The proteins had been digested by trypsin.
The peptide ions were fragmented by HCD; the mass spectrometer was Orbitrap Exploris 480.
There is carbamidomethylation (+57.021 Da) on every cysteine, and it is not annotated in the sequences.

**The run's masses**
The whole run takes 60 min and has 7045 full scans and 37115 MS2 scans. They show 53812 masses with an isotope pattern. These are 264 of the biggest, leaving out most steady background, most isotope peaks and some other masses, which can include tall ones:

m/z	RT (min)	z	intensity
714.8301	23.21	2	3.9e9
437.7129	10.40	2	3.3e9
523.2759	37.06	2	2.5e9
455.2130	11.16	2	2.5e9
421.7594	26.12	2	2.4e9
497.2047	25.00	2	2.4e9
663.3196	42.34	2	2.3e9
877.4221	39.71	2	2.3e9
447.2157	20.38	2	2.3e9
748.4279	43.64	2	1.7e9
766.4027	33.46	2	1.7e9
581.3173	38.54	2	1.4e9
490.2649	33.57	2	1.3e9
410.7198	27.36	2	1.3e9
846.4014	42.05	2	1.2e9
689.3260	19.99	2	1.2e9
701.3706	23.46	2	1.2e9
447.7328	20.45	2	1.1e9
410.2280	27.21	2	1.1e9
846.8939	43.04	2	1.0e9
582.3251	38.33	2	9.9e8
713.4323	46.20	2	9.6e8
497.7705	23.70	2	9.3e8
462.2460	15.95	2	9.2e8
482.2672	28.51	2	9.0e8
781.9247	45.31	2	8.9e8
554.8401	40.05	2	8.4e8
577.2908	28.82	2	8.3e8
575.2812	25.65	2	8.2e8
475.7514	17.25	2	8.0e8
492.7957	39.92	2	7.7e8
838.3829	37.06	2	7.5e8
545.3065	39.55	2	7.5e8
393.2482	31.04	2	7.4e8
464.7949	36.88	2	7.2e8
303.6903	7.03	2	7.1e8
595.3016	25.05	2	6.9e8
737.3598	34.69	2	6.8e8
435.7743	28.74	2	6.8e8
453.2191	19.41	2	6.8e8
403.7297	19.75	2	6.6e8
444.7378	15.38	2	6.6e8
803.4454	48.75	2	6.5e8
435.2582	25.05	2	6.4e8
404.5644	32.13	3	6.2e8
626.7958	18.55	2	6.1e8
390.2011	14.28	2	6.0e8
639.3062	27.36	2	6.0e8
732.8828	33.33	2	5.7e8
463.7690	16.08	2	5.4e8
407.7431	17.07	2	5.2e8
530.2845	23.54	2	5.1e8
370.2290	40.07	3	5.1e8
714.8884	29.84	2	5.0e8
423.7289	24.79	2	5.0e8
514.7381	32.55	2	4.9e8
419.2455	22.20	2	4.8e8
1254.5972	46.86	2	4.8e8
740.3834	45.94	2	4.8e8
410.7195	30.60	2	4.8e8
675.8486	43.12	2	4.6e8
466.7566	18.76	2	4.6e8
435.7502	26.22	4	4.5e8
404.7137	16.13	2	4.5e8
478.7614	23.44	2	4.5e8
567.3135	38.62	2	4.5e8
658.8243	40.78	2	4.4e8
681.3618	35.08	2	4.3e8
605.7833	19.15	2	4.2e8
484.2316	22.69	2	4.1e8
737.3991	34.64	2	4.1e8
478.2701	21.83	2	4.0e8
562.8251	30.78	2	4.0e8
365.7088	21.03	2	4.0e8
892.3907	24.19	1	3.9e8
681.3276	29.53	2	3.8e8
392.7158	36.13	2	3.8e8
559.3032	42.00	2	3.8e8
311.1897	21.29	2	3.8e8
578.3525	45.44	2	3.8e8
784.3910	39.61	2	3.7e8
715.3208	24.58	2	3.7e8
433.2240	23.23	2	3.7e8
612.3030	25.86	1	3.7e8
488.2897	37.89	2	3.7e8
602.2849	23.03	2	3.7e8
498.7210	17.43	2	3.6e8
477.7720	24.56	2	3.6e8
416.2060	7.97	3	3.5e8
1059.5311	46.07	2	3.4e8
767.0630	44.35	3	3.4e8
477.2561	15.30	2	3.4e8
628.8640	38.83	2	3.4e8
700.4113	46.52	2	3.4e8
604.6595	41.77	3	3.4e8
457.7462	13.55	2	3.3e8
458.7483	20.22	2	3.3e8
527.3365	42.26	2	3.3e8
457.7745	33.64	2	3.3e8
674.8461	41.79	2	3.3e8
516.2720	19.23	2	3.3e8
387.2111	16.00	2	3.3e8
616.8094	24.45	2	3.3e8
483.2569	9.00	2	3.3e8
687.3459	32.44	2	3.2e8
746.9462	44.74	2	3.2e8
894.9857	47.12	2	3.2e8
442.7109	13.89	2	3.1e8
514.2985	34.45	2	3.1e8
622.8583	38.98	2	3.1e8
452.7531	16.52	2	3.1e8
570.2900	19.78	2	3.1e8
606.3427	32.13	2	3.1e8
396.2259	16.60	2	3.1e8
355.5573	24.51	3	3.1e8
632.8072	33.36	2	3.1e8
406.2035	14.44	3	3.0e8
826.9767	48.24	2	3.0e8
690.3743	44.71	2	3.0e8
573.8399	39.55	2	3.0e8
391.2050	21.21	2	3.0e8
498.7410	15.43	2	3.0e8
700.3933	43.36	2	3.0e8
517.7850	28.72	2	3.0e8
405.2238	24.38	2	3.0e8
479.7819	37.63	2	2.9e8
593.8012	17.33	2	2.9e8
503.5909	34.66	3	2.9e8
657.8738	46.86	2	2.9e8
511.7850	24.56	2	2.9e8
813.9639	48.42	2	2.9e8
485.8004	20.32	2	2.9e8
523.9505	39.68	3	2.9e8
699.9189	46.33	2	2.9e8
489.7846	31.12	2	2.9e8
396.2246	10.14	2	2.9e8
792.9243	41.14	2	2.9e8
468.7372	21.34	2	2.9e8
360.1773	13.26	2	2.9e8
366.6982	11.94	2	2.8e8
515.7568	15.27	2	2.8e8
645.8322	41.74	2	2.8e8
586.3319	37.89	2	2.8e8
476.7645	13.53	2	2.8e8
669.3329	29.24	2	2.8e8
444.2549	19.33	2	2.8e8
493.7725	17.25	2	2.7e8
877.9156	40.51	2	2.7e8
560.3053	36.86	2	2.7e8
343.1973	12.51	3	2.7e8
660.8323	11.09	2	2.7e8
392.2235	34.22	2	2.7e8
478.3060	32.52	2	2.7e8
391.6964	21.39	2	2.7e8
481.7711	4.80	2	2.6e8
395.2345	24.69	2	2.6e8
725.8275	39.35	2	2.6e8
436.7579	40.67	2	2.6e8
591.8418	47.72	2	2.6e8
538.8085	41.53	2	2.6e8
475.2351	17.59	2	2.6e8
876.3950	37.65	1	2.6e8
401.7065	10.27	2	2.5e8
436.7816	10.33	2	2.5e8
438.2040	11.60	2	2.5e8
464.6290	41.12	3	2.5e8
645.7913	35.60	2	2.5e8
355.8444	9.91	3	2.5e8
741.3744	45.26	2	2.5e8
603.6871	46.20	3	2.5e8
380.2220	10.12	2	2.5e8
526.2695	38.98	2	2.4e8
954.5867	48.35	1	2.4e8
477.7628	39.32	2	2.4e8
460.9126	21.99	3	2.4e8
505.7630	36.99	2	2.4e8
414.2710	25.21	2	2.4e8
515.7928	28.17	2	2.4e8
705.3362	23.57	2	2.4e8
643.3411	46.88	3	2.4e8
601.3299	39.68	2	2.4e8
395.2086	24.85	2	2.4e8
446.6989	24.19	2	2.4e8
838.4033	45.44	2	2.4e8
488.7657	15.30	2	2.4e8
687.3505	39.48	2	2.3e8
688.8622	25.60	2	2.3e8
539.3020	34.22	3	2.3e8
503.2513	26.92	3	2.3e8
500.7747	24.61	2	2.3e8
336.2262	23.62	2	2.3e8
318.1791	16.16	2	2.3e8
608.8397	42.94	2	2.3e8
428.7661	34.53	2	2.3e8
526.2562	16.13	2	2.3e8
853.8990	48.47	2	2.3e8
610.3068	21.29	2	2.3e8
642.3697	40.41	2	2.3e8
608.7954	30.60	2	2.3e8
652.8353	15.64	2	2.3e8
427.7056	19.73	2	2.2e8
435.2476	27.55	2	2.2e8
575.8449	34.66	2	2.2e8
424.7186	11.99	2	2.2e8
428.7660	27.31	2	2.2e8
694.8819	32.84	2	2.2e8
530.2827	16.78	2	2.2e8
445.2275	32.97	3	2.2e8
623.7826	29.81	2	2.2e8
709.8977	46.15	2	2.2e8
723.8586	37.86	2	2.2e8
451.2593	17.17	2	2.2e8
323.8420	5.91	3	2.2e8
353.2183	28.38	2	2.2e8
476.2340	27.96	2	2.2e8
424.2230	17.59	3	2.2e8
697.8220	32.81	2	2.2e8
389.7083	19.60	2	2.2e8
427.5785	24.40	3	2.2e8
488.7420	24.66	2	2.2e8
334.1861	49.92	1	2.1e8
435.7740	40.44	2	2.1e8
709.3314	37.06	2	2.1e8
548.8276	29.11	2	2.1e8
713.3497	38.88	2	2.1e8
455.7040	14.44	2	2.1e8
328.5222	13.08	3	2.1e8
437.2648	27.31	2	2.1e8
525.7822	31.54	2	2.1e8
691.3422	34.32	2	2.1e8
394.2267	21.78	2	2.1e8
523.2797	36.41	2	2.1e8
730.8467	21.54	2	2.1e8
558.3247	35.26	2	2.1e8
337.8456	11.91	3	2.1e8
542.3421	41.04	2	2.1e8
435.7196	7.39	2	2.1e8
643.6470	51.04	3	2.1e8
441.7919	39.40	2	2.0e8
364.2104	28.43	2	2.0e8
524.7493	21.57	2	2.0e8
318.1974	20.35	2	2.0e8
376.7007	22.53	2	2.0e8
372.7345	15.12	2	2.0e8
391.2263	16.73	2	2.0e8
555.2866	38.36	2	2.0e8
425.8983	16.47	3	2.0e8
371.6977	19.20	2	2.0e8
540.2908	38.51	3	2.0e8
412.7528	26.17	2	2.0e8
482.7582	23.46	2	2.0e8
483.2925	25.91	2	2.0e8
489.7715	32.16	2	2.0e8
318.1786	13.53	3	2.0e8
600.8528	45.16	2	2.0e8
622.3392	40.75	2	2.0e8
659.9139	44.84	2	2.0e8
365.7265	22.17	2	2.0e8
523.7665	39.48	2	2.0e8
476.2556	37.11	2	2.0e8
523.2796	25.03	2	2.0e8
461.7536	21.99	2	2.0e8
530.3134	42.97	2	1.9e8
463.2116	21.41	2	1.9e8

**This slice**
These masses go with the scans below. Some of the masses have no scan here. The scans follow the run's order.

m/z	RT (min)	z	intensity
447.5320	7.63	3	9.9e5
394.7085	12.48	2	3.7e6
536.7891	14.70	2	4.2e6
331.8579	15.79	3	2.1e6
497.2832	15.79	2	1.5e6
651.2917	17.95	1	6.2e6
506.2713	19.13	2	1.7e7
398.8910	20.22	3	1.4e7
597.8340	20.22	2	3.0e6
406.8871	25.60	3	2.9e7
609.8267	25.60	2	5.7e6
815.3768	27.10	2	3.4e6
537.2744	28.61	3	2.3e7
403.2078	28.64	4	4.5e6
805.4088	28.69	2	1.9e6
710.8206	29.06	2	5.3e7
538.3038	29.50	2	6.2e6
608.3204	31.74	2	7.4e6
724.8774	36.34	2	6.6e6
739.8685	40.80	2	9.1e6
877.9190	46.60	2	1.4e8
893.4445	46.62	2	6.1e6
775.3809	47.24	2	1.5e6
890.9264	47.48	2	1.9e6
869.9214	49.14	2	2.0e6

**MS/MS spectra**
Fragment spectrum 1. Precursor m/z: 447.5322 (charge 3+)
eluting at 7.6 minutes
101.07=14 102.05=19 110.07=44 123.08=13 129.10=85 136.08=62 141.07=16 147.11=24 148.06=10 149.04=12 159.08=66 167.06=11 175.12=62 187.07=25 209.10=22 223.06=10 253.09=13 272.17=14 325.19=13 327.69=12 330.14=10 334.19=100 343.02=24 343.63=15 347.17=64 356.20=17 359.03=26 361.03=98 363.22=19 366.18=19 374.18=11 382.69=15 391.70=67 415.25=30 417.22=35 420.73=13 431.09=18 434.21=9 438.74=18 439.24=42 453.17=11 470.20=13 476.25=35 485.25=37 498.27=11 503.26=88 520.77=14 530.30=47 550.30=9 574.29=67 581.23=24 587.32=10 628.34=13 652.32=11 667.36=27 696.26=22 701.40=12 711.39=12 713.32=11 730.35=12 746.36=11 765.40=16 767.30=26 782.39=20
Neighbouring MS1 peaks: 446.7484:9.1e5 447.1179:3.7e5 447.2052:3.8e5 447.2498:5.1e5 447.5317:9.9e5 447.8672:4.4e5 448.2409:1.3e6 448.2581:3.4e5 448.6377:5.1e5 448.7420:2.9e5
Best hit: AHDEQN[Deamidated]AAGVGDR
Posterior probability: 90%
Alternative assignments: AHDEQ[Deamidated]NAAGVGDR (5%)
Annotation under the best match:
mz,ion
101.07,Imm-Q
102.05,Imm-E
110.07,Imm-H
175.12,y1+
209.10,b2+
330.14,y3-NH3+
347.17,y3+
453.17,b4+
503.26,y5+
574.29,y6+
581.23,b5+
696.26,b6+
767.30,b7+

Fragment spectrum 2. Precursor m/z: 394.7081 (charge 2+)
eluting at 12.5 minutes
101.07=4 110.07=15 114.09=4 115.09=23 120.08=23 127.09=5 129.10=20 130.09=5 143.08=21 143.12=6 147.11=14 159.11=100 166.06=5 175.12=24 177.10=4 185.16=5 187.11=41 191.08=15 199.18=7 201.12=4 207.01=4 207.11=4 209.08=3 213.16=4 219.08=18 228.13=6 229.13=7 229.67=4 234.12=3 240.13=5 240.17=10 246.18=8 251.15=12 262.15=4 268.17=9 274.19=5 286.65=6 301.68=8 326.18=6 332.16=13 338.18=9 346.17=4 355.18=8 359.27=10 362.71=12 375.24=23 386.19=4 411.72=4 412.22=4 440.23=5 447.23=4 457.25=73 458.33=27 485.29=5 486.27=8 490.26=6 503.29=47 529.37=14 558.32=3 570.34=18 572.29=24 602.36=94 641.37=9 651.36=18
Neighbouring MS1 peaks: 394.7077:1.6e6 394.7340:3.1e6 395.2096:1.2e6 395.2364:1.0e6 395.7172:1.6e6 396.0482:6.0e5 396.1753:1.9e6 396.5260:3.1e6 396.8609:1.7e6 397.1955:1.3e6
Best hit: M[Oxidation]ALPNAR
Posterior probability: 98%
Annotation:
mz,ion
175.12,y1+
191.08,a2+
219.08,b2+
229.13,y4++
268.17,b3-CH4SO+
332.16,b3+
362.71,prec-CH4SO++
386.19,prec-NH3++
440.23,y4-NH3+
457.25,y4+
570.34,y5+
641.37,y6+

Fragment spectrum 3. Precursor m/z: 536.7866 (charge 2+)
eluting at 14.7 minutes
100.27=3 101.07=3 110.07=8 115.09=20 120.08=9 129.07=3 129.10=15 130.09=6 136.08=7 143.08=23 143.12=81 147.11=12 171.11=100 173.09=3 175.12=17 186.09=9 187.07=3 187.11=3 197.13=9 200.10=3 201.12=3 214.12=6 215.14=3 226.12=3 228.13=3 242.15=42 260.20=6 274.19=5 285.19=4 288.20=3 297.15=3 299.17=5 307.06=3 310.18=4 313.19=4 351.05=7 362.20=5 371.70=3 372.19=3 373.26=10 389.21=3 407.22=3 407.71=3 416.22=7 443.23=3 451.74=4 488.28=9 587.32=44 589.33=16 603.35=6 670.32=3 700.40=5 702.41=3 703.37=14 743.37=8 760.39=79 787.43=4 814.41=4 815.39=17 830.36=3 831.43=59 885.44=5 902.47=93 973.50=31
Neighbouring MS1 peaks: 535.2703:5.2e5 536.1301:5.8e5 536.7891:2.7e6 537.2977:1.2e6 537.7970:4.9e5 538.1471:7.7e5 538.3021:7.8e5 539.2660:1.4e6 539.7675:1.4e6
Best hit: VAAAGNTDVVR
Posterior probability: 90%
Annotation:
mz,ion
101.07,int(AG-CO)
115.09,int(AA-CO)
129.07,int(AG)
143.08,int(AA)
143.12,a2+
171.11,b2+
175.12,y1+
200.10,int(AAG)
214.12,int(AAA)
242.15,b3+
274.19,y2+
285.19,a4+
313.19,b4+
371.70,y7-H2O++
372.19,y7-NH3++
373.26,y3+
407.22,y8-H2O++
407.71,y8-NH3++
416.22,y8++
443.23,y9-NH3++
451.74,y9++
488.28,y4+
589.33,y5+
703.37,y6+
743.37,y7-NH3+
760.39,y7+
814.41,y8-NH3+
831.43,y8+
885.44,y9-NH3+
902.47,y9+
973.50,y10+

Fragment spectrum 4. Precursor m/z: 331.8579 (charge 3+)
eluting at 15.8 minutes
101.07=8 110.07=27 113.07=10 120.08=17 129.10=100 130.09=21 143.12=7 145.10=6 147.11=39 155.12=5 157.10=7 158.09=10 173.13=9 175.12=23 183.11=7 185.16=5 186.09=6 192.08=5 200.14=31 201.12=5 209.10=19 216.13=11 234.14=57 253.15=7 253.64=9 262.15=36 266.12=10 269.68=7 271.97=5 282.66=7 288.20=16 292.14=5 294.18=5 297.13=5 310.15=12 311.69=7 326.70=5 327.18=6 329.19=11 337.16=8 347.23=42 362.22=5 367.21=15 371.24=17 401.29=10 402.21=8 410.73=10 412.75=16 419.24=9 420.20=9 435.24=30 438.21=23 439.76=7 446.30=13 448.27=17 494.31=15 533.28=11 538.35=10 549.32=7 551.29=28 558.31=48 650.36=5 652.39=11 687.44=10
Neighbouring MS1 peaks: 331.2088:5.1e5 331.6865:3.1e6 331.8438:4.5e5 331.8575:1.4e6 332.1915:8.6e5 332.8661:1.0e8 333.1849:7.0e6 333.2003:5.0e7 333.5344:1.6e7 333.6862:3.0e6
Best hit: GVNANHIIR
Posterior probability: 99%
Annotation:
mz,ion
110.07,Imm-H
129.10,a2+
157.10,b2+
158.09,y1-NH3+
175.12,y1+
269.68,y4++
288.20,y2+
326.70,y5++
362.22,y6++
401.29,y3+
410.73,y7-NH3++
419.24,y7++
438.21,b5-H2O+
538.35,y4+
652.39,y5+

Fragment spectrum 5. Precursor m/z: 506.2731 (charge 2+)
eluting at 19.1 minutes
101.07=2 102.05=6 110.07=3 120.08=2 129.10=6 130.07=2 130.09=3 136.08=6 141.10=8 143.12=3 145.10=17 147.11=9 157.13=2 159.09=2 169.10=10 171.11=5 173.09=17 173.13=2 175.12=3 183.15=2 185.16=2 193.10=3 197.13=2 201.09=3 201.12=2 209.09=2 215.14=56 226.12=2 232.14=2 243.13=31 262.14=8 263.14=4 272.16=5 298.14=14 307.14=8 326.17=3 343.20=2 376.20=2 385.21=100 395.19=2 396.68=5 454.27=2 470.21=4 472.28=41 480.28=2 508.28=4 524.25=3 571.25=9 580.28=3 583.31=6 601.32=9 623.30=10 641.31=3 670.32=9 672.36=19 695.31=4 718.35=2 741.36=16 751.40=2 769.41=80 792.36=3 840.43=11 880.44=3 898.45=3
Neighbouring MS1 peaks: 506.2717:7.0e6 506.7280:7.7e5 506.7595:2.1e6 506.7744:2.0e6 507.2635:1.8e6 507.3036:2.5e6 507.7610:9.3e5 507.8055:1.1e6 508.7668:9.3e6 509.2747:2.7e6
Best hit: IEPAEPIDK
Posterior probability: 99%
Annotation:
mz,ion
102.05,Imm-E
129.10,y1-H2O+
130.09,y1-NH3+
141.10,int(PA-CO)
147.11,y1+
169.10,int(PA)
173.09,int(AE-CO)
201.09,int(AE)
215.14,a2+
243.13,b2+
262.14,y2+
298.14,int(EPA)
326.17,int(PID)
376.20,y7-H2O++
385.21,y7++
395.19,int(PAEP)
454.27,y4-H2O+
472.28,y4+
508.28,int(PAEPI)
583.31,y5-H2O+
601.32,y5+
623.30,int(PAEPID)
672.36,y6+
751.40,y7-H2O+
769.41,y7+
880.44,y8-H2O+
898.45,y8+

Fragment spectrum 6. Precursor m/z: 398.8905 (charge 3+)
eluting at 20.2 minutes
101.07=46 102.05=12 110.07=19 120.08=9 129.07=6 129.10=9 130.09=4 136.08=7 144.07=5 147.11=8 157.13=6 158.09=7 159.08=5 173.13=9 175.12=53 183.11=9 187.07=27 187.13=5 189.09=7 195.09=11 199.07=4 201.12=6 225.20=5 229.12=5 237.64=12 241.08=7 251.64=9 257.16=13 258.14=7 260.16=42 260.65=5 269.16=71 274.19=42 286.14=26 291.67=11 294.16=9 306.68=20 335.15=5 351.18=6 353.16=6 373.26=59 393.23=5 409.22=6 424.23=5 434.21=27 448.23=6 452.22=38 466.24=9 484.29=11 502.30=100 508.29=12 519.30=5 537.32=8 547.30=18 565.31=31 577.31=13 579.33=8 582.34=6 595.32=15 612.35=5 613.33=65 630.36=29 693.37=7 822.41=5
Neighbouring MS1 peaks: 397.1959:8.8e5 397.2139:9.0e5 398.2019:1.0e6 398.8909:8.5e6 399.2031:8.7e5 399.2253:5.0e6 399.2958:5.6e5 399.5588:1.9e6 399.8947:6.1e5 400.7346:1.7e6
Best hit: VGHGTIQEVVR
Posterior probability: 99%
Annotation:
mz,ion
101.07,Imm-Q
102.05,Imm-E
110.07,Imm-H
129.10,a2+
158.09,y1-NH3+
159.08,int(GT)
175.12,y1+
187.13,y3++
195.09,int(GH)
201.12,int(EV-CO)
229.12,int(EV)
257.16,y2-NH3+
274.19,y2+
294.16,b3+
306.68,y5-H2O++
351.18,b4+
353.16,int(GHGT)
373.26,y3+
409.22,int(HGTI)
424.23,a5+
434.21,b5-H2O+
452.22,b5+
484.29,y4-H2O+
502.30,y4+
537.32,a6+
547.30,b6-H2O+
565.31,b6+
612.35,y5-H2O+
613.33,y5-NH3+
630.36,y5+
693.37,b7+
822.41,b8+

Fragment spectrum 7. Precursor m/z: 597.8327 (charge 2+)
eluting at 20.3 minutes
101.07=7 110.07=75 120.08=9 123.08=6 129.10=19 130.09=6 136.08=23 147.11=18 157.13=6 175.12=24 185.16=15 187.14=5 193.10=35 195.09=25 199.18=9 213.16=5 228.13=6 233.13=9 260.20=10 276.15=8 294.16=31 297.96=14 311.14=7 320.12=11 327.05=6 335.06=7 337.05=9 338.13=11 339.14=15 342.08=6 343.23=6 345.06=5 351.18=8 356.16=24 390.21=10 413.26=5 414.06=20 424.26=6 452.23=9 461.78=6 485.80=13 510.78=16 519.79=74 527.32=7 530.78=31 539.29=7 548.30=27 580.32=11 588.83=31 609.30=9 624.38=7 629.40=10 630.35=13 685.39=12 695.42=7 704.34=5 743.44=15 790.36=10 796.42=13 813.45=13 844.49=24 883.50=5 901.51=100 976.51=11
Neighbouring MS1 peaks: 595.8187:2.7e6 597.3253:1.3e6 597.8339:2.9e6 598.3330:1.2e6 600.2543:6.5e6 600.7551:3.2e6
The same neutral mass as scan 6, in a different charge state and at about the same time. The peaks in common include that scan's b3+, b4+, b5+, y1+ and y5+.
Best hit: VGHGTIQEVVR
Posterior probability: 99%
Annotation:
mz,ion
101.07,Imm-Q
110.07,Imm-H
129.10,a2+
175.12,y1+
195.09,int(GH)
276.15,b3-H2O+
294.16,b3+
351.18,b4+
452.23,b5+
519.79,y9++
539.29,y10-H2O++
548.30,y10++
588.83,prec-H2O++
630.35,y5+
743.44,y6+
844.49,y7+
883.50,y8-H2O+
901.51,y8+

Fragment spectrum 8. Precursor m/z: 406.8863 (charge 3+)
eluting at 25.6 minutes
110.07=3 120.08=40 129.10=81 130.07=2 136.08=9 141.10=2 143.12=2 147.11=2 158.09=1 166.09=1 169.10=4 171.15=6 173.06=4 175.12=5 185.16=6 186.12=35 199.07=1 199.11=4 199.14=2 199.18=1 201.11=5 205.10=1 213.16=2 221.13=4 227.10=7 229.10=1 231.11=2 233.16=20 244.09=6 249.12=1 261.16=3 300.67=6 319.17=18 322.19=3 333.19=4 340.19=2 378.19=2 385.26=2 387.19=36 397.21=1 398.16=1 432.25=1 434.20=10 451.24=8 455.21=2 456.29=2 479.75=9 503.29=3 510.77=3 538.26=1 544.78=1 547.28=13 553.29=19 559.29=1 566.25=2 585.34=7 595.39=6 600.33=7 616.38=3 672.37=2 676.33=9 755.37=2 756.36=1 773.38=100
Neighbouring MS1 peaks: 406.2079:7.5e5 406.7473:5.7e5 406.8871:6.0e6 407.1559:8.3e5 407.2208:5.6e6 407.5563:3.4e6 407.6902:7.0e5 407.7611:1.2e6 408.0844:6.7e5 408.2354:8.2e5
Best hit: LFGKPEIDGSR
Posterior probability: 99%
Annotation:
mz,ion
120.08,Imm-F
158.09,y1-NH3+
173.06,int(DG)
175.12,y1+
186.12,int(GK)
199.11,int(PE-CO)
205.10,int(FG)
227.10,int(PE)
233.16,a2+
261.16,b2+
319.17,y3+
333.19,int(FGK)
340.19,int(PEI)
378.19,y7-H2O++
387.19,y7++
434.20,y4+
451.24,y8++
455.21,int(PEID)
479.75,y9++
544.78,y10-NH3++
547.28,y5+
553.29,y10++
672.37,b6+
676.33,y6+
755.37,y7-H2O+
756.36,y7-NH3+
773.38,y7+

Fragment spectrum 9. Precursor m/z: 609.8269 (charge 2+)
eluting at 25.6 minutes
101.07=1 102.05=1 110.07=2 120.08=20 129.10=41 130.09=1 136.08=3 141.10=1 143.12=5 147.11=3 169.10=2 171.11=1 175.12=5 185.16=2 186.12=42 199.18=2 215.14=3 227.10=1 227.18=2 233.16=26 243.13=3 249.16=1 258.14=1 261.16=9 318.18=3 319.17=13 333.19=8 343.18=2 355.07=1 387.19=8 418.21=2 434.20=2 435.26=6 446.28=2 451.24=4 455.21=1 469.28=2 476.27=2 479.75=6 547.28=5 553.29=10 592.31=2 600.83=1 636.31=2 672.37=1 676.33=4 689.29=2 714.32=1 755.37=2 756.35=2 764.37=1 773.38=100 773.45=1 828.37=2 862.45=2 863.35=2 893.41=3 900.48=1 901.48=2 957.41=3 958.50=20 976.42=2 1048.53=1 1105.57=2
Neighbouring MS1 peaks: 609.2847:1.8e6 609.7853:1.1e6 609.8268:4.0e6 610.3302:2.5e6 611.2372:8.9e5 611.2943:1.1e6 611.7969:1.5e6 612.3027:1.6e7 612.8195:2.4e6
The same neutral mass as scan 8, in a different charge state and at about the same time. Recurring here: that scan's y4+, y5+, y6+, y7+, y7++, y8++, y9++ and y10++.
Best hit: LFGKPEIDGSR
Posterior probability: 99%
Annotation:
mz,ion
102.05,Imm-E
120.08,Imm-F
175.12,y1+
186.12,int(GK)
215.14,int(EI-CO)
227.10,int(PE)
233.16,a2+
243.13,int(EI)
261.16,b2+
318.18,b3+
319.17,y3+
333.19,int(FGK)
387.19,y7++
434.20,y4+
446.28,b4+
451.24,y8++
455.21,int(PEID)
479.75,y9++
547.28,y5+
553.29,y10++
600.83,prec-H2O++
672.37,b6+
676.33,y6+
755.37,y7-H2O+
756.35,y7-NH3+
773.38,y7+
900.48,b8+
901.48,y8+
958.50,y9+
1105.57,y10+

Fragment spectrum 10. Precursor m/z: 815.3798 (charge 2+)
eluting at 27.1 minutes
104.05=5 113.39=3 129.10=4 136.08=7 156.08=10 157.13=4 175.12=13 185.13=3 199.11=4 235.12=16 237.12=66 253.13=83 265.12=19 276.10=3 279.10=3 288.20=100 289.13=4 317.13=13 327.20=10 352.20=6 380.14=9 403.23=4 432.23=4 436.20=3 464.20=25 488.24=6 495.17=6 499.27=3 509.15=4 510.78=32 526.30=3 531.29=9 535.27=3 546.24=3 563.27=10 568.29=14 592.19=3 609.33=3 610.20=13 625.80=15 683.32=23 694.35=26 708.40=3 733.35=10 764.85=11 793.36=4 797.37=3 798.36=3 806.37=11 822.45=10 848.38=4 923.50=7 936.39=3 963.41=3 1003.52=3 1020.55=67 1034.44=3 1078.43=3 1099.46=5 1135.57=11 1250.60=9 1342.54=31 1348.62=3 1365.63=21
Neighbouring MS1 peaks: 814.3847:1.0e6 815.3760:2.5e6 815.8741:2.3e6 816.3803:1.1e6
Best hit: TYDDDPTKYQDLR
Posterior probability: 90%
Annotation:
mz,ion
136.08,Imm-Y
175.12,y1+
199.11,int(PT)
237.12,a2+
265.12,b2+
279.10,int(YD)
288.20,y2+
327.20,int(PTK)
380.14,b3+
403.23,y3+
495.17,b4+
509.15,int(YDDD)
510.78,y8++
531.29,y4+
568.29,y9++
592.19,b5-H2O+
610.20,b5+
625.80,y10++
683.32,y11++
694.35,y5+
733.35,int(PTKYQD)
764.85,y12++
806.37,prec-H2O++
822.45,y6+
923.50,y7+
936.39,b8+
1003.52,y8-NH3+
1020.55,y8+
1099.46,b9+
1135.57,y9+
1250.60,y10+
1342.54,b11+
1365.63,y11+

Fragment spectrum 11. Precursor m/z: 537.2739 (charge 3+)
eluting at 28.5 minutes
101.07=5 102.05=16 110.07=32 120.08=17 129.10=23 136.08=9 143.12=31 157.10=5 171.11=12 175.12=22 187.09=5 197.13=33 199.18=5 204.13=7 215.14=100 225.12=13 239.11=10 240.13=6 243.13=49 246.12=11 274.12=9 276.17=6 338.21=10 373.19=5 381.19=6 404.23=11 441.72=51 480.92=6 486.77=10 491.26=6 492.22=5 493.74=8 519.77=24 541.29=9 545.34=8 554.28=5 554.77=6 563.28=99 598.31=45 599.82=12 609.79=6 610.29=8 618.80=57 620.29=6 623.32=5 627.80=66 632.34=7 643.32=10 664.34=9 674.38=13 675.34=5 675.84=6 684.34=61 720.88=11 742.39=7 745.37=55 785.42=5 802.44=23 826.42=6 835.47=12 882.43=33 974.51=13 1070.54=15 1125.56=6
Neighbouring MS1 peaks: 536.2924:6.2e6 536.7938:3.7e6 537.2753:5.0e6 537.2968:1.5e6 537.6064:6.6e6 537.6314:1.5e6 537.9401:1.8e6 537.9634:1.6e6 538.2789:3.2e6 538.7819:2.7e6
Best hit: ELLESGVHFGHQTR
Posterior probability: 99%
Annotation:
mz,ion
101.07,Imm-Q
102.05,a1+
110.07,Imm-H
120.08,Imm-F
129.10,int(GV-CO)
157.10,int(GV)
175.12,y1+
215.14,a2+
225.12,b2-H2O+
243.13,b2+
276.17,y2+
338.21,b3-H2O+
373.19,y6++
381.19,int(SGVH)
404.23,y3+
441.72,y7++
491.26,y8++
519.77,y9++
541.29,y4+
563.28,y10++
598.31,y5+
618.80,y11-H2O++
627.80,y11++
675.34,y12-H2O++
675.84,y12-NH3++
684.34,y12++
745.37,y6+
882.43,y7+
1125.56,y10+

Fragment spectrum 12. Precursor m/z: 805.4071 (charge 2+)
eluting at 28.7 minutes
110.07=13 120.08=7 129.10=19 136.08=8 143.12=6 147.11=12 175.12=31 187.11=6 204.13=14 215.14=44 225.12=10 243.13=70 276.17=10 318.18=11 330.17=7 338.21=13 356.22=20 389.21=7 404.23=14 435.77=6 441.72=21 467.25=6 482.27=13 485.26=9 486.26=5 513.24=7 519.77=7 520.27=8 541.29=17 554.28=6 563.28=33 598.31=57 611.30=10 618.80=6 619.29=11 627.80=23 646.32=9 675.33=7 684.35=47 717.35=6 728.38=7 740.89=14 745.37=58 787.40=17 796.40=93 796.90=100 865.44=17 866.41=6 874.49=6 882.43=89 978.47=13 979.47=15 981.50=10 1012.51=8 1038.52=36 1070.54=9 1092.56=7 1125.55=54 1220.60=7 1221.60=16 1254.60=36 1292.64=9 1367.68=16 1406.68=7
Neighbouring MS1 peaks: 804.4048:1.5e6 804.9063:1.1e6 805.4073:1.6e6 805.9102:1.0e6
The same neutral mass as scan 11, at another charge and at about the same time. The peaks in common include scan 11's y6+, y7+, y7++, y9++, y10+, y10++, y11++ and y12++.
Best hit: ELLESGVHFGHQTR
Posterior probability: 99%
Annotation:
mz,ion
110.07,Imm-H
120.08,Imm-F
175.12,y1+
215.14,a2+
225.12,b2-H2O+
243.13,b2+
276.17,y2+
330.17,int(LES)
338.21,b3-H2O+
356.22,b3+
404.23,y3+
441.72,y7++
467.25,b4-H2O+
485.26,b4+
519.77,y9++
520.27,y9++ M+1
541.29,y4+
554.28,b5-H2O+
563.28,y10++
598.31,y5+
611.30,b6-H2O+
618.80,y11-H2O++
619.29,y11-NH3++
627.80,y11++
675.33,y12-H2O++
684.35,y12++
728.38,b7+
740.89,y13++
745.37,y6+
796.40,prec-H2O++
796.90,prec-NH3++
865.44,b8+
882.43,y7+
981.50,y8+
1012.51,b9+
1038.52,y9+
1125.55,y10+
1254.60,y11+
1367.68,y12+

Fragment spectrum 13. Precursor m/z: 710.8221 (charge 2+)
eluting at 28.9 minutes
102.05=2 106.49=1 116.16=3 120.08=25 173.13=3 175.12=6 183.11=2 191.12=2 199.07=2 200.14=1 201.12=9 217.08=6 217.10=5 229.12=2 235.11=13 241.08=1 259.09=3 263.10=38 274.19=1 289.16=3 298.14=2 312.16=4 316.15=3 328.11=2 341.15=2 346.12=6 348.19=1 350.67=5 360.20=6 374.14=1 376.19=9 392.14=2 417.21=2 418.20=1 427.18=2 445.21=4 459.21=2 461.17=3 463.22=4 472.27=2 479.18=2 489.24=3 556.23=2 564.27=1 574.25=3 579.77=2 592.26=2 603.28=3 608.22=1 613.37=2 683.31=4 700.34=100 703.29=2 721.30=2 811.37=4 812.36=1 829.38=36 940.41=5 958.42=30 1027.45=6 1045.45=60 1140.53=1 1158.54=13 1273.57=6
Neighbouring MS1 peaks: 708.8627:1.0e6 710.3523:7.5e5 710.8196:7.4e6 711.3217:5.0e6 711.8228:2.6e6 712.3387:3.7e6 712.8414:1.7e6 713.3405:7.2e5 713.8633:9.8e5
Best hit: FDLSQ[Deamidated]EPNEANR
Posterior probability: 99%
Annotation:
mz,ion
102.05,Imm-E
120.08,Imm-F
173.13,int(LS-CO)
175.12,y1+
183.11,int(LS-H2O)
199.07,int(SQ[Deamidated]-H2O)
201.12,int(LS)
217.08,int(SQ[Deamidated])
229.12,int(DL)
235.11,a2+
241.08,int(Q[Deamidated]E-H2O)
259.09,int(Q[Deamidated]E)
263.10,b2+
289.16,y2+
298.14,int(DLS-H2O)
316.15,int(DLS)
328.11,int(SQ[Deamidated]E-H2O)
341.15,int(EPN)
346.12,int(SQ[Deamidated]E)
348.19,a3+
350.67,y6++
360.20,y3+
376.19,b3+
445.21,b4-H2O+
459.21,int(LSQ[Deamidated]E)
463.22,b4+
489.24,y4+
564.27,a5+
574.25,b5-H2O+
579.77,y10++
592.26,b5+
603.28,y5+
683.31,y6-NH3+
700.34,y6+
703.29,b6-H2O+
721.30,b6+
811.37,y7-H2O+
812.36,y7-NH3+
829.38,y7+
940.41,y8-H2O+
958.42,y8+
1027.45,y9-H2O+
1045.45,y9+
1140.53,y10-H2O+
1158.54,y10+
1273.57,y11+

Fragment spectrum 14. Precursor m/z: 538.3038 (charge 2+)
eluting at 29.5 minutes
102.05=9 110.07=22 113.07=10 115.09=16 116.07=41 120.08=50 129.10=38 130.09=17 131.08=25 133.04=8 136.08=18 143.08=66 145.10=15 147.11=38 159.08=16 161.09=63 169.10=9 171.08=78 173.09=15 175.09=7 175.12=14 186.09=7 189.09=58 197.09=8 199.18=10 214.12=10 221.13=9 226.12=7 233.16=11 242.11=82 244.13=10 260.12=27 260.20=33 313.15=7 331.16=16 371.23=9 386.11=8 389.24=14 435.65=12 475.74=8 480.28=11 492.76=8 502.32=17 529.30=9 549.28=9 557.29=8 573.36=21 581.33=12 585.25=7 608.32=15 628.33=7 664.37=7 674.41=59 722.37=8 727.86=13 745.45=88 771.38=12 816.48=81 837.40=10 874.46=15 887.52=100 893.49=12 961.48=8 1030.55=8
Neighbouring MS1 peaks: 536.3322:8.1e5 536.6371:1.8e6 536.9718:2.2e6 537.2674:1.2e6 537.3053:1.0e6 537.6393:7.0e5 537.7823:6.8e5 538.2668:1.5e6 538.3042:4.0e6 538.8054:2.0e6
Best hit: STAAATALELK
Posterior probability: 99%
Annotation:
mz,ion
102.05,Imm-E
115.09,int(AA-CO)
129.10,y1-H2O+
130.09,y1-NH3+
143.08,int(AA)
145.10,int(TA-CO)
147.11,y1+
161.09,a2+
171.08,b2-H2O+
173.09,int(TA)
189.09,b2+
214.12,int(AAA)
226.12,int(TAA-H2O)
242.11,b3-H2O+
244.13,int(TAA)
260.12,b3+
260.20,y2+
313.15,b4-H2O+
331.16,b4+
371.23,y3-H2O+
389.24,y3+
502.32,y4+
529.30,prec-H2O++
573.36,y5+
674.41,y6+
745.45,y7+
816.48,y8+
887.52,y9+

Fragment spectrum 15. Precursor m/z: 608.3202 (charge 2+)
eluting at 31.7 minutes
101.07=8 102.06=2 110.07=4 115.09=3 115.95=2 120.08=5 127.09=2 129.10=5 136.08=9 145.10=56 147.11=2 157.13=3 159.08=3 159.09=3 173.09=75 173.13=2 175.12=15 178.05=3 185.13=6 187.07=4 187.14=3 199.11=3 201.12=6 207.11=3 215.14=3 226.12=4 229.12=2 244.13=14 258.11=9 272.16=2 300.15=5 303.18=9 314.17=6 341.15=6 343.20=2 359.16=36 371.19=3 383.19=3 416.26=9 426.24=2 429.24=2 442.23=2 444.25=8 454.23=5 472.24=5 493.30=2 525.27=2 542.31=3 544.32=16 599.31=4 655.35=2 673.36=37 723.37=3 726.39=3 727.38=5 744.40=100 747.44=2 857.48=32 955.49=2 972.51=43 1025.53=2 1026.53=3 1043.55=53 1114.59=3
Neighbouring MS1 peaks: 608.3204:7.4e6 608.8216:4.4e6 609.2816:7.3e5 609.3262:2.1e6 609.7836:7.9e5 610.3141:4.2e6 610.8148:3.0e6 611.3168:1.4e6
Best hit: TAADIAEQLQR
Posterior probability: 99%
Annotation:
mz,ion
101.07,Imm-Q
102.06,Imm-E
145.10,a2+
157.13,int(IA-CO)
159.08,int(AD-CO)
173.09,b2+
175.12,y1+
185.13,int(IA)
187.07,int(AD)
201.12,int(DI-CO)
226.12,b3-H2O+
229.12,int(DI)
244.13,b3+
258.11,int(EQ)
300.15,int(ADI)
303.18,y2+
314.17,int(IAE)
341.15,b4-H2O+
359.16,b4+
371.19,int(EQL)
416.26,y3+
429.24,y7++
442.23,int(IAEQ)
444.25,a5+
454.23,b5-H2O+
472.24,b5+
525.27,b6-H2O+
544.32,y4+
655.35,y5-H2O+
673.36,y5+
726.39,y6-H2O+
727.38,y6-NH3+
744.40,y6+
857.48,y7+
955.49,y8-NH3+
972.51,y8+
1025.53,y9-H2O+
1026.53,y9-NH3+
1043.55,y9+
1114.59,y10+

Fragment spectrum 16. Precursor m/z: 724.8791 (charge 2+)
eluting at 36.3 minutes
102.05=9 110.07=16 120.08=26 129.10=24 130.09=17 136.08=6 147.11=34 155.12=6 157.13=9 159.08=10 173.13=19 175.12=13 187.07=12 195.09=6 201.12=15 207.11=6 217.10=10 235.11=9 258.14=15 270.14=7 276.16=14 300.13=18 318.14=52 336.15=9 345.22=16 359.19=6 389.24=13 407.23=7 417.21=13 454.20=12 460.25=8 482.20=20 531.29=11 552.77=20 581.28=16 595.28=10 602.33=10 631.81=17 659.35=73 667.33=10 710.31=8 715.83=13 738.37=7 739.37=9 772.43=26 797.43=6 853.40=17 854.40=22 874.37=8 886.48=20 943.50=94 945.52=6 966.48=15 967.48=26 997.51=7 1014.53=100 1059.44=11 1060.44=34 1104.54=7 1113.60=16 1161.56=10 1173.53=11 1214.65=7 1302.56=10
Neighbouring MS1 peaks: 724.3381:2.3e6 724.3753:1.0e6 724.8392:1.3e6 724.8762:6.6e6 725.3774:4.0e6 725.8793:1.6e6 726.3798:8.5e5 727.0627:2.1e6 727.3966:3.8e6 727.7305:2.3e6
Best hit: FSTVAGNLGAADAVR
Posterior probability: 99%
Annotation:
mz,ion
120.08,Imm-F
159.08,int(AD-CO)
173.13,int(TV-CO)
175.12,y1+
187.07,int(AD)
201.12,int(TV)
207.11,a2+
217.10,b2-H2O+
235.11,b2+
318.14,b3-H2O+
336.15,b3+
345.22,y3+
359.19,int(STVA)
417.21,b4-H2O+
460.25,y4+
531.29,y5+
602.33,y6+
659.35,y7+
772.43,y8+
886.48,y9+
943.50,y10+
997.51,y11-NH3+
1014.53,y11+
1104.54,b12+
1113.60,y12+
1214.65,y13+

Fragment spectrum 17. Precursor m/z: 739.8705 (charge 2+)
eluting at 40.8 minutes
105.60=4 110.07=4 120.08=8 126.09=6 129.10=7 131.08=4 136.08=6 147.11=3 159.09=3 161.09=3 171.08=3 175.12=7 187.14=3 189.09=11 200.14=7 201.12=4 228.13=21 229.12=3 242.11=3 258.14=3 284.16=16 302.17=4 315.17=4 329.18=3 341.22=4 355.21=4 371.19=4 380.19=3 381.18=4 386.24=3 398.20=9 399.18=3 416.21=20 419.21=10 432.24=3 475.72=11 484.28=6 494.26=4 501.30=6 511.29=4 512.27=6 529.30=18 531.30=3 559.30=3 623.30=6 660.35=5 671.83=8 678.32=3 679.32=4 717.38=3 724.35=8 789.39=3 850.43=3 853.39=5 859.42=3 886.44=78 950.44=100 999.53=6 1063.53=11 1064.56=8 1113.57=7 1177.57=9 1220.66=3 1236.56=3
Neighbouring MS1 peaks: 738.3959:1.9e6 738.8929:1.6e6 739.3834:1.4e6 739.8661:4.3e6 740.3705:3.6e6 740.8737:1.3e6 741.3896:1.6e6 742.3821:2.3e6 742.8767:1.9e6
Best hit: STLNLPETGFPM[Oxidation]R
Posterior probability: 99%
Annotation:
mz,ion
120.08,Imm-F
161.09,a2+
171.08,b2-H2O+
175.12,y1+
189.09,b2+
200.14,int(LN-CO)
228.13,int(LN)
284.16,b3-H2O+
302.17,b3+
329.18,int(TLN)
341.22,int(LNL)
355.21,y3-CH4SO+
398.20,b4-H2O+
399.18,b4-NH3+
416.21,b4+
419.21,y3+
475.72,y8++
501.30,a5+
511.29,b5-H2O+
512.27,b5-NH3+
529.30,b5+
559.30,y5-CH4SO+
623.30,y5+
660.35,y6-CH4SO+
724.35,y6+
789.39,y7-CH4SO+
853.39,y7+
886.44,y8-CH4SO+
950.44,y8+
999.53,y9-CH4SO+
1063.53,y9+
1113.57,y10-CH4SO+
1177.57,y10+

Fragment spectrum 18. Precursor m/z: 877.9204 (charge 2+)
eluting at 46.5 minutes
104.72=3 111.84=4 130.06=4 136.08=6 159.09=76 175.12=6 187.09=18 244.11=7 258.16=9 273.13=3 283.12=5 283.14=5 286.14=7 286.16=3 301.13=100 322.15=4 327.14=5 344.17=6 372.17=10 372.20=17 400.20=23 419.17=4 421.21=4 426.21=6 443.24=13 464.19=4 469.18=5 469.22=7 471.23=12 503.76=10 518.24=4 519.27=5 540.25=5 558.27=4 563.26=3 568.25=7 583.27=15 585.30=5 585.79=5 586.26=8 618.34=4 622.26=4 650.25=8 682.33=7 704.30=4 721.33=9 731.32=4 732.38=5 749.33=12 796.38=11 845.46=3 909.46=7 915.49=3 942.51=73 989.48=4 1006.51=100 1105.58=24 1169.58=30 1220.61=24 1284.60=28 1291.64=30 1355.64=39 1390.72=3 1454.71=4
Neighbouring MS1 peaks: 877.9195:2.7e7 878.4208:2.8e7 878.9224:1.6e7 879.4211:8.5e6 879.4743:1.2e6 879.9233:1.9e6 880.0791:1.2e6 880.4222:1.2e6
Best hit: GGWVADYPLNVNFM[Oxidation]R
Posterior probability: 99%
Annotation:
mz,ion
136.08,Imm-Y
159.09,Imm-W
175.12,y1+
244.11,int(GW)
258.16,int(WV-CO)
273.13,a3+
283.12,b3-H2O+
286.14,int(VAD)
286.16,int(WV)
301.13,b3+
322.15,y2+
372.20,a4+
400.20,b4+
443.24,a5+
469.22,y3+
471.23,b5+
503.76,y8++
558.27,a6+
568.25,b6-H2O+
583.27,y4+
585.30,y9++
585.79,y9++ M+1
586.26,b6+
618.34,y5-CH4SO+
682.33,y5+
721.33,a7+
731.32,b7-H2O+
732.38,y6-CH4SO+
749.33,b7+
796.38,y6+
845.46,y7-CH4SO+
909.46,y7+
942.51,y8-CH4SO+
989.48,y8-NH3+
1006.51,y8+
1105.58,y9-CH4SO+
1169.58,y9+
1220.61,y10-CH4SO+
1284.60,y10+
1291.64,y11-CH4SO+
1355.64,y11+
1390.72,y12-CH4SO+
1454.71,y12+

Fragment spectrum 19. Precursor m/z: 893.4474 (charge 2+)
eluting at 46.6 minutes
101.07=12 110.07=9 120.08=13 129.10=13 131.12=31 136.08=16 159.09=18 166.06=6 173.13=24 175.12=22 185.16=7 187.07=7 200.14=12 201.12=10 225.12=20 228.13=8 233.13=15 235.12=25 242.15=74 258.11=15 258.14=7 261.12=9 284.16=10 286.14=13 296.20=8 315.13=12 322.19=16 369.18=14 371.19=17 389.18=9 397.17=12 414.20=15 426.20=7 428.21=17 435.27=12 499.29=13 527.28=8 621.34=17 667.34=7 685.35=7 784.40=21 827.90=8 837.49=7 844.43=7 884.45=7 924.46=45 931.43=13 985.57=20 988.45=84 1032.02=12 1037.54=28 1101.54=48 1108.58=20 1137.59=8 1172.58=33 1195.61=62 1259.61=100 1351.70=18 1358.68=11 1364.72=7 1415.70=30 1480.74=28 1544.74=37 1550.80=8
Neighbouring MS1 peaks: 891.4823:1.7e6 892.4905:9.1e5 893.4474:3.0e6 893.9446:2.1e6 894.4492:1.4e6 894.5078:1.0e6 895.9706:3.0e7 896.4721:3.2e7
Best hit: IQEGVSALGM[Oxidation]YGEIFR
Posterior probability: 99%
Annotation:
mz,ion
101.07,Imm-Q
120.08,Imm-F
136.08,Imm-Y
175.12,y1+
187.07,int(EG)
225.12,b2-NH3+
242.15,b2+
258.11,int(QE)
258.14,int(VSA)
286.14,int(EGV)
315.13,int(QEG)
322.19,y2+
371.19,b3+
389.18,int(ALGM[Oxidation])
414.20,int(QEGV)
428.21,b4+
435.27,y3+
499.29,a5+
527.28,b5+
621.34,y5+
667.34,b7-H2O+
685.35,b7+
784.40,y6+
827.90,y15-H2O++
884.45,prec-H2O++
924.46,y8-CH4SO+
931.43,y7+
988.45,y8+
1037.54,y9-CH4SO+
1101.54,y9+
1108.58,y10-CH4SO+
1172.58,y10+
1195.61,y11-CH4SO+
1259.61,y11+
1351.70,y13-CH4SO+
1358.68,y12+
1415.70,y13+
1480.74,y14-CH4SO+
1544.74,y14+

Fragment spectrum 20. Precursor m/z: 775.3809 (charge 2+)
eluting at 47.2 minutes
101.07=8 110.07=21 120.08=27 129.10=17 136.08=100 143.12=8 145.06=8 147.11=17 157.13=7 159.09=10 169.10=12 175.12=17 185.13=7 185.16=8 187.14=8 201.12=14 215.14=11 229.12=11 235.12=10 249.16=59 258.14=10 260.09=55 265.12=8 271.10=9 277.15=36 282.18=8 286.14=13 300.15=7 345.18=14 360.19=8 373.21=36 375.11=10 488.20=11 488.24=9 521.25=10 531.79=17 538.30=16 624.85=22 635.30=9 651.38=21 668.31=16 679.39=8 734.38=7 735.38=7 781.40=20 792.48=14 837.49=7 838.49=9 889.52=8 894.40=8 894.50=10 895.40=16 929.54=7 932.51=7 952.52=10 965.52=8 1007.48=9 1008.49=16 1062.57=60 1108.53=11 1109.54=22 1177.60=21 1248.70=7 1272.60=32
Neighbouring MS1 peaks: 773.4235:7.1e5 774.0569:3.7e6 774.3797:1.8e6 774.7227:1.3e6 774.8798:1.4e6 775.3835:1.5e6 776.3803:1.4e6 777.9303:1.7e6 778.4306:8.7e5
Best hit: SGDIDPAIIFHLHD
Posterior probability: 90%
Annotation:
mz,ion
110.07,Imm-H
120.08,Imm-F
145.06,b2+
260.09,b3+
271.10,y2+
282.18,int(PAI)
286.14,int(GDI)
488.20,b5+
521.25,y4+
531.79,y9++
668.31,y5+
679.39,int(PAIIFH)
781.40,y6+
965.52,y8+
1062.57,y9+
1177.60,y10+

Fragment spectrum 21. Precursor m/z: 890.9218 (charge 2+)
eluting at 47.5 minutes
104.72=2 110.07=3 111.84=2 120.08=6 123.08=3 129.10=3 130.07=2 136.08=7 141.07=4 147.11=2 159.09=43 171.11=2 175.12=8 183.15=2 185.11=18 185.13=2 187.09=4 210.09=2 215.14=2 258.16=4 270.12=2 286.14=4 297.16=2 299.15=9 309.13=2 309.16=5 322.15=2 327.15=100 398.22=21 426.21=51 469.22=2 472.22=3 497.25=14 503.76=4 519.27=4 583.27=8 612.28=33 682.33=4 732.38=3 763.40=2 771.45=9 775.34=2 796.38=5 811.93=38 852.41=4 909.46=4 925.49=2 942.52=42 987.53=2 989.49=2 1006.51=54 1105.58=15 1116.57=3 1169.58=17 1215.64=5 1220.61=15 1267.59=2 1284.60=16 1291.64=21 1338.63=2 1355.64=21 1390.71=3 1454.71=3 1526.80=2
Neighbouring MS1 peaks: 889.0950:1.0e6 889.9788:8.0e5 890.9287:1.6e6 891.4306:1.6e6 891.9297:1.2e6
Against scan 18, the neutral mass is about 26.00 Da heavier. Shared peaks include that scan's y6+, y7+, y8+, y8++, y9+, y10+, y11+ and y12+. Shifted by that mass: scan 18's b6+ to 612.28, b7+ to 775.34.
Best hit: [Delta:H(2)C(2)]-GGWVADYPLNVNFM[Oxidation]R
Posterior probability: 90%
Annotation:
mz,ion
120.08,Imm-F
136.08,Imm-Y
141.07,b2+
159.09,Imm-W
171.11,int(VA)
175.12,y1+
286.14,int(VAD)
299.15,a3+
309.13,b3-H2O+
322.15,y2+
327.15,b3+
398.22,a4+
426.21,b4+
469.22,y3+
472.22,int(WVAD)
497.25,b5+
503.76,y8++
519.27,y4-CH4SO+
583.27,y4+
612.28,b6+
682.33,y5+
732.38,y6-CH4SO+
775.34,b7+
796.38,y6+
909.46,y7+
942.52,y8-CH4SO+
989.49,y8-NH3+
1006.51,y8+
1105.58,y9-CH4SO+
1169.58,y9+
1220.61,y10-CH4SO+
1267.59,y10-NH3+
1284.60,y10+
1291.64,y11-CH4SO+
1338.63,y11-NH3+
1355.64,y11+
1390.71,y12-CH4SO+
1454.71,y12+

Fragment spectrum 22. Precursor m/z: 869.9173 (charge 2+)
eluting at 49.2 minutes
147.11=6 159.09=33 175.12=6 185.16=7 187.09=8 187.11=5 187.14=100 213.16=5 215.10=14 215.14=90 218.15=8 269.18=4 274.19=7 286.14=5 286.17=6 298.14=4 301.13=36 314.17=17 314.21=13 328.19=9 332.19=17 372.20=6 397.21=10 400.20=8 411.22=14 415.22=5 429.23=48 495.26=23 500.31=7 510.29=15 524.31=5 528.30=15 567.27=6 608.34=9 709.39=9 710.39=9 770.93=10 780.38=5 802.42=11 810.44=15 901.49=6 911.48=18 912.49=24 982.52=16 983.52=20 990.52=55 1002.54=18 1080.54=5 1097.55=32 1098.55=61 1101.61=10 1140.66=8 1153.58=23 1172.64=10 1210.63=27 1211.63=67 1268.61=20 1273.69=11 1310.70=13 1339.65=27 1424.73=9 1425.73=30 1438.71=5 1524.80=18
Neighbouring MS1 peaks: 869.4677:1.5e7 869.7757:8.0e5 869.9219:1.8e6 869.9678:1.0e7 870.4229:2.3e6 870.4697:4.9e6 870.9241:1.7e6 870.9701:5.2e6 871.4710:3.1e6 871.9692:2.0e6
Relative to scan 18, the neutral mass is about 16.01 Da lighter. Recurring here: that scan's b3+, b4+ and y1+. Moved by the same mass: scan 18's y4+ to 567.27, y6+ to 780.38, y8+ to 990.52, y9+ to 1153.58, y10+ to 1268.61.
Best hit: GGWVADYPLNVNFMR
Posterior probability: 90%
Annotation:
mz,ion
159.09,Imm-W
175.12,y1+
301.13,b3+
372.20,a4+
400.20,b4+
567.27,y4+
780.38,y6+
990.52,y8+
1153.58,y9+
1268.61,y10+
1339.65,y11+
1438.71,y12+
Likely interfering peptide: TIVDVLDATTTLYNAK [z=2] - y1+ 147.11, b2+ 215.14, y2+ 218.15, b3+ 314.21, y3+ 332.19, b4+ 429.23, y4+ 495.26, b5+ 528.30, y5+ 608.34, y6+ 709.39, y7+ 810.44, y8+ 911.48, y9+ 982.52, y10+ 1097.55, y11+ 1210.63, y13+ 1424.73

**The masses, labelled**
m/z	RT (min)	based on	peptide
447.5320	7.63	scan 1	AHDEQN[Deamidated]AAGVGDR (site uncertain)
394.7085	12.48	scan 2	M[Oxidation]ALPNAR
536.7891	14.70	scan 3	VAAAGNTDVVR
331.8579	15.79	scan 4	GVNANHIIR
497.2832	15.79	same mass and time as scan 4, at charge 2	GVNANHIIR
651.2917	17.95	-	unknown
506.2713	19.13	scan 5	IEPAEPIDK
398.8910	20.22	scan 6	VGHGTIQEVVR
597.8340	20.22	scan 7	VGHGTIQEVVR
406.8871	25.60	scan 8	LFGKPEIDGSR
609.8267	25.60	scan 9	LFGKPEIDGSR
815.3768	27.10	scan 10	TYDDDPTKYQDLR
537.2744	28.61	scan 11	ELLESGVHFGHQTR
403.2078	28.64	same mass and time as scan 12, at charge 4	ELLESGVHFGHQTR
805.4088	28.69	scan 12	ELLESGVHFGHQTR
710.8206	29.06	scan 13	FDLSQ[Deamidated]EPNEANR
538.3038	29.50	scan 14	STAAATALELK
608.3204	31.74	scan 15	TAADIAEQLQR
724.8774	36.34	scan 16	FSTVAGNLGAADAVR
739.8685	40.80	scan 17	STLNLPETGFPM[Oxidation]R
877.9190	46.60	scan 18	GGWVADYPLNVNFM[Oxidation]R
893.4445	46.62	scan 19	IQEGVSALGM[Oxidation]YGEIFR
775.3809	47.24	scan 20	SGDIDPAIIFHLHD
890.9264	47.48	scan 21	[Delta:H(2)C(2)]-GGWVADYPLNVNFM[Oxidation]R
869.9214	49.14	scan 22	GGWVADYPLNVNFMR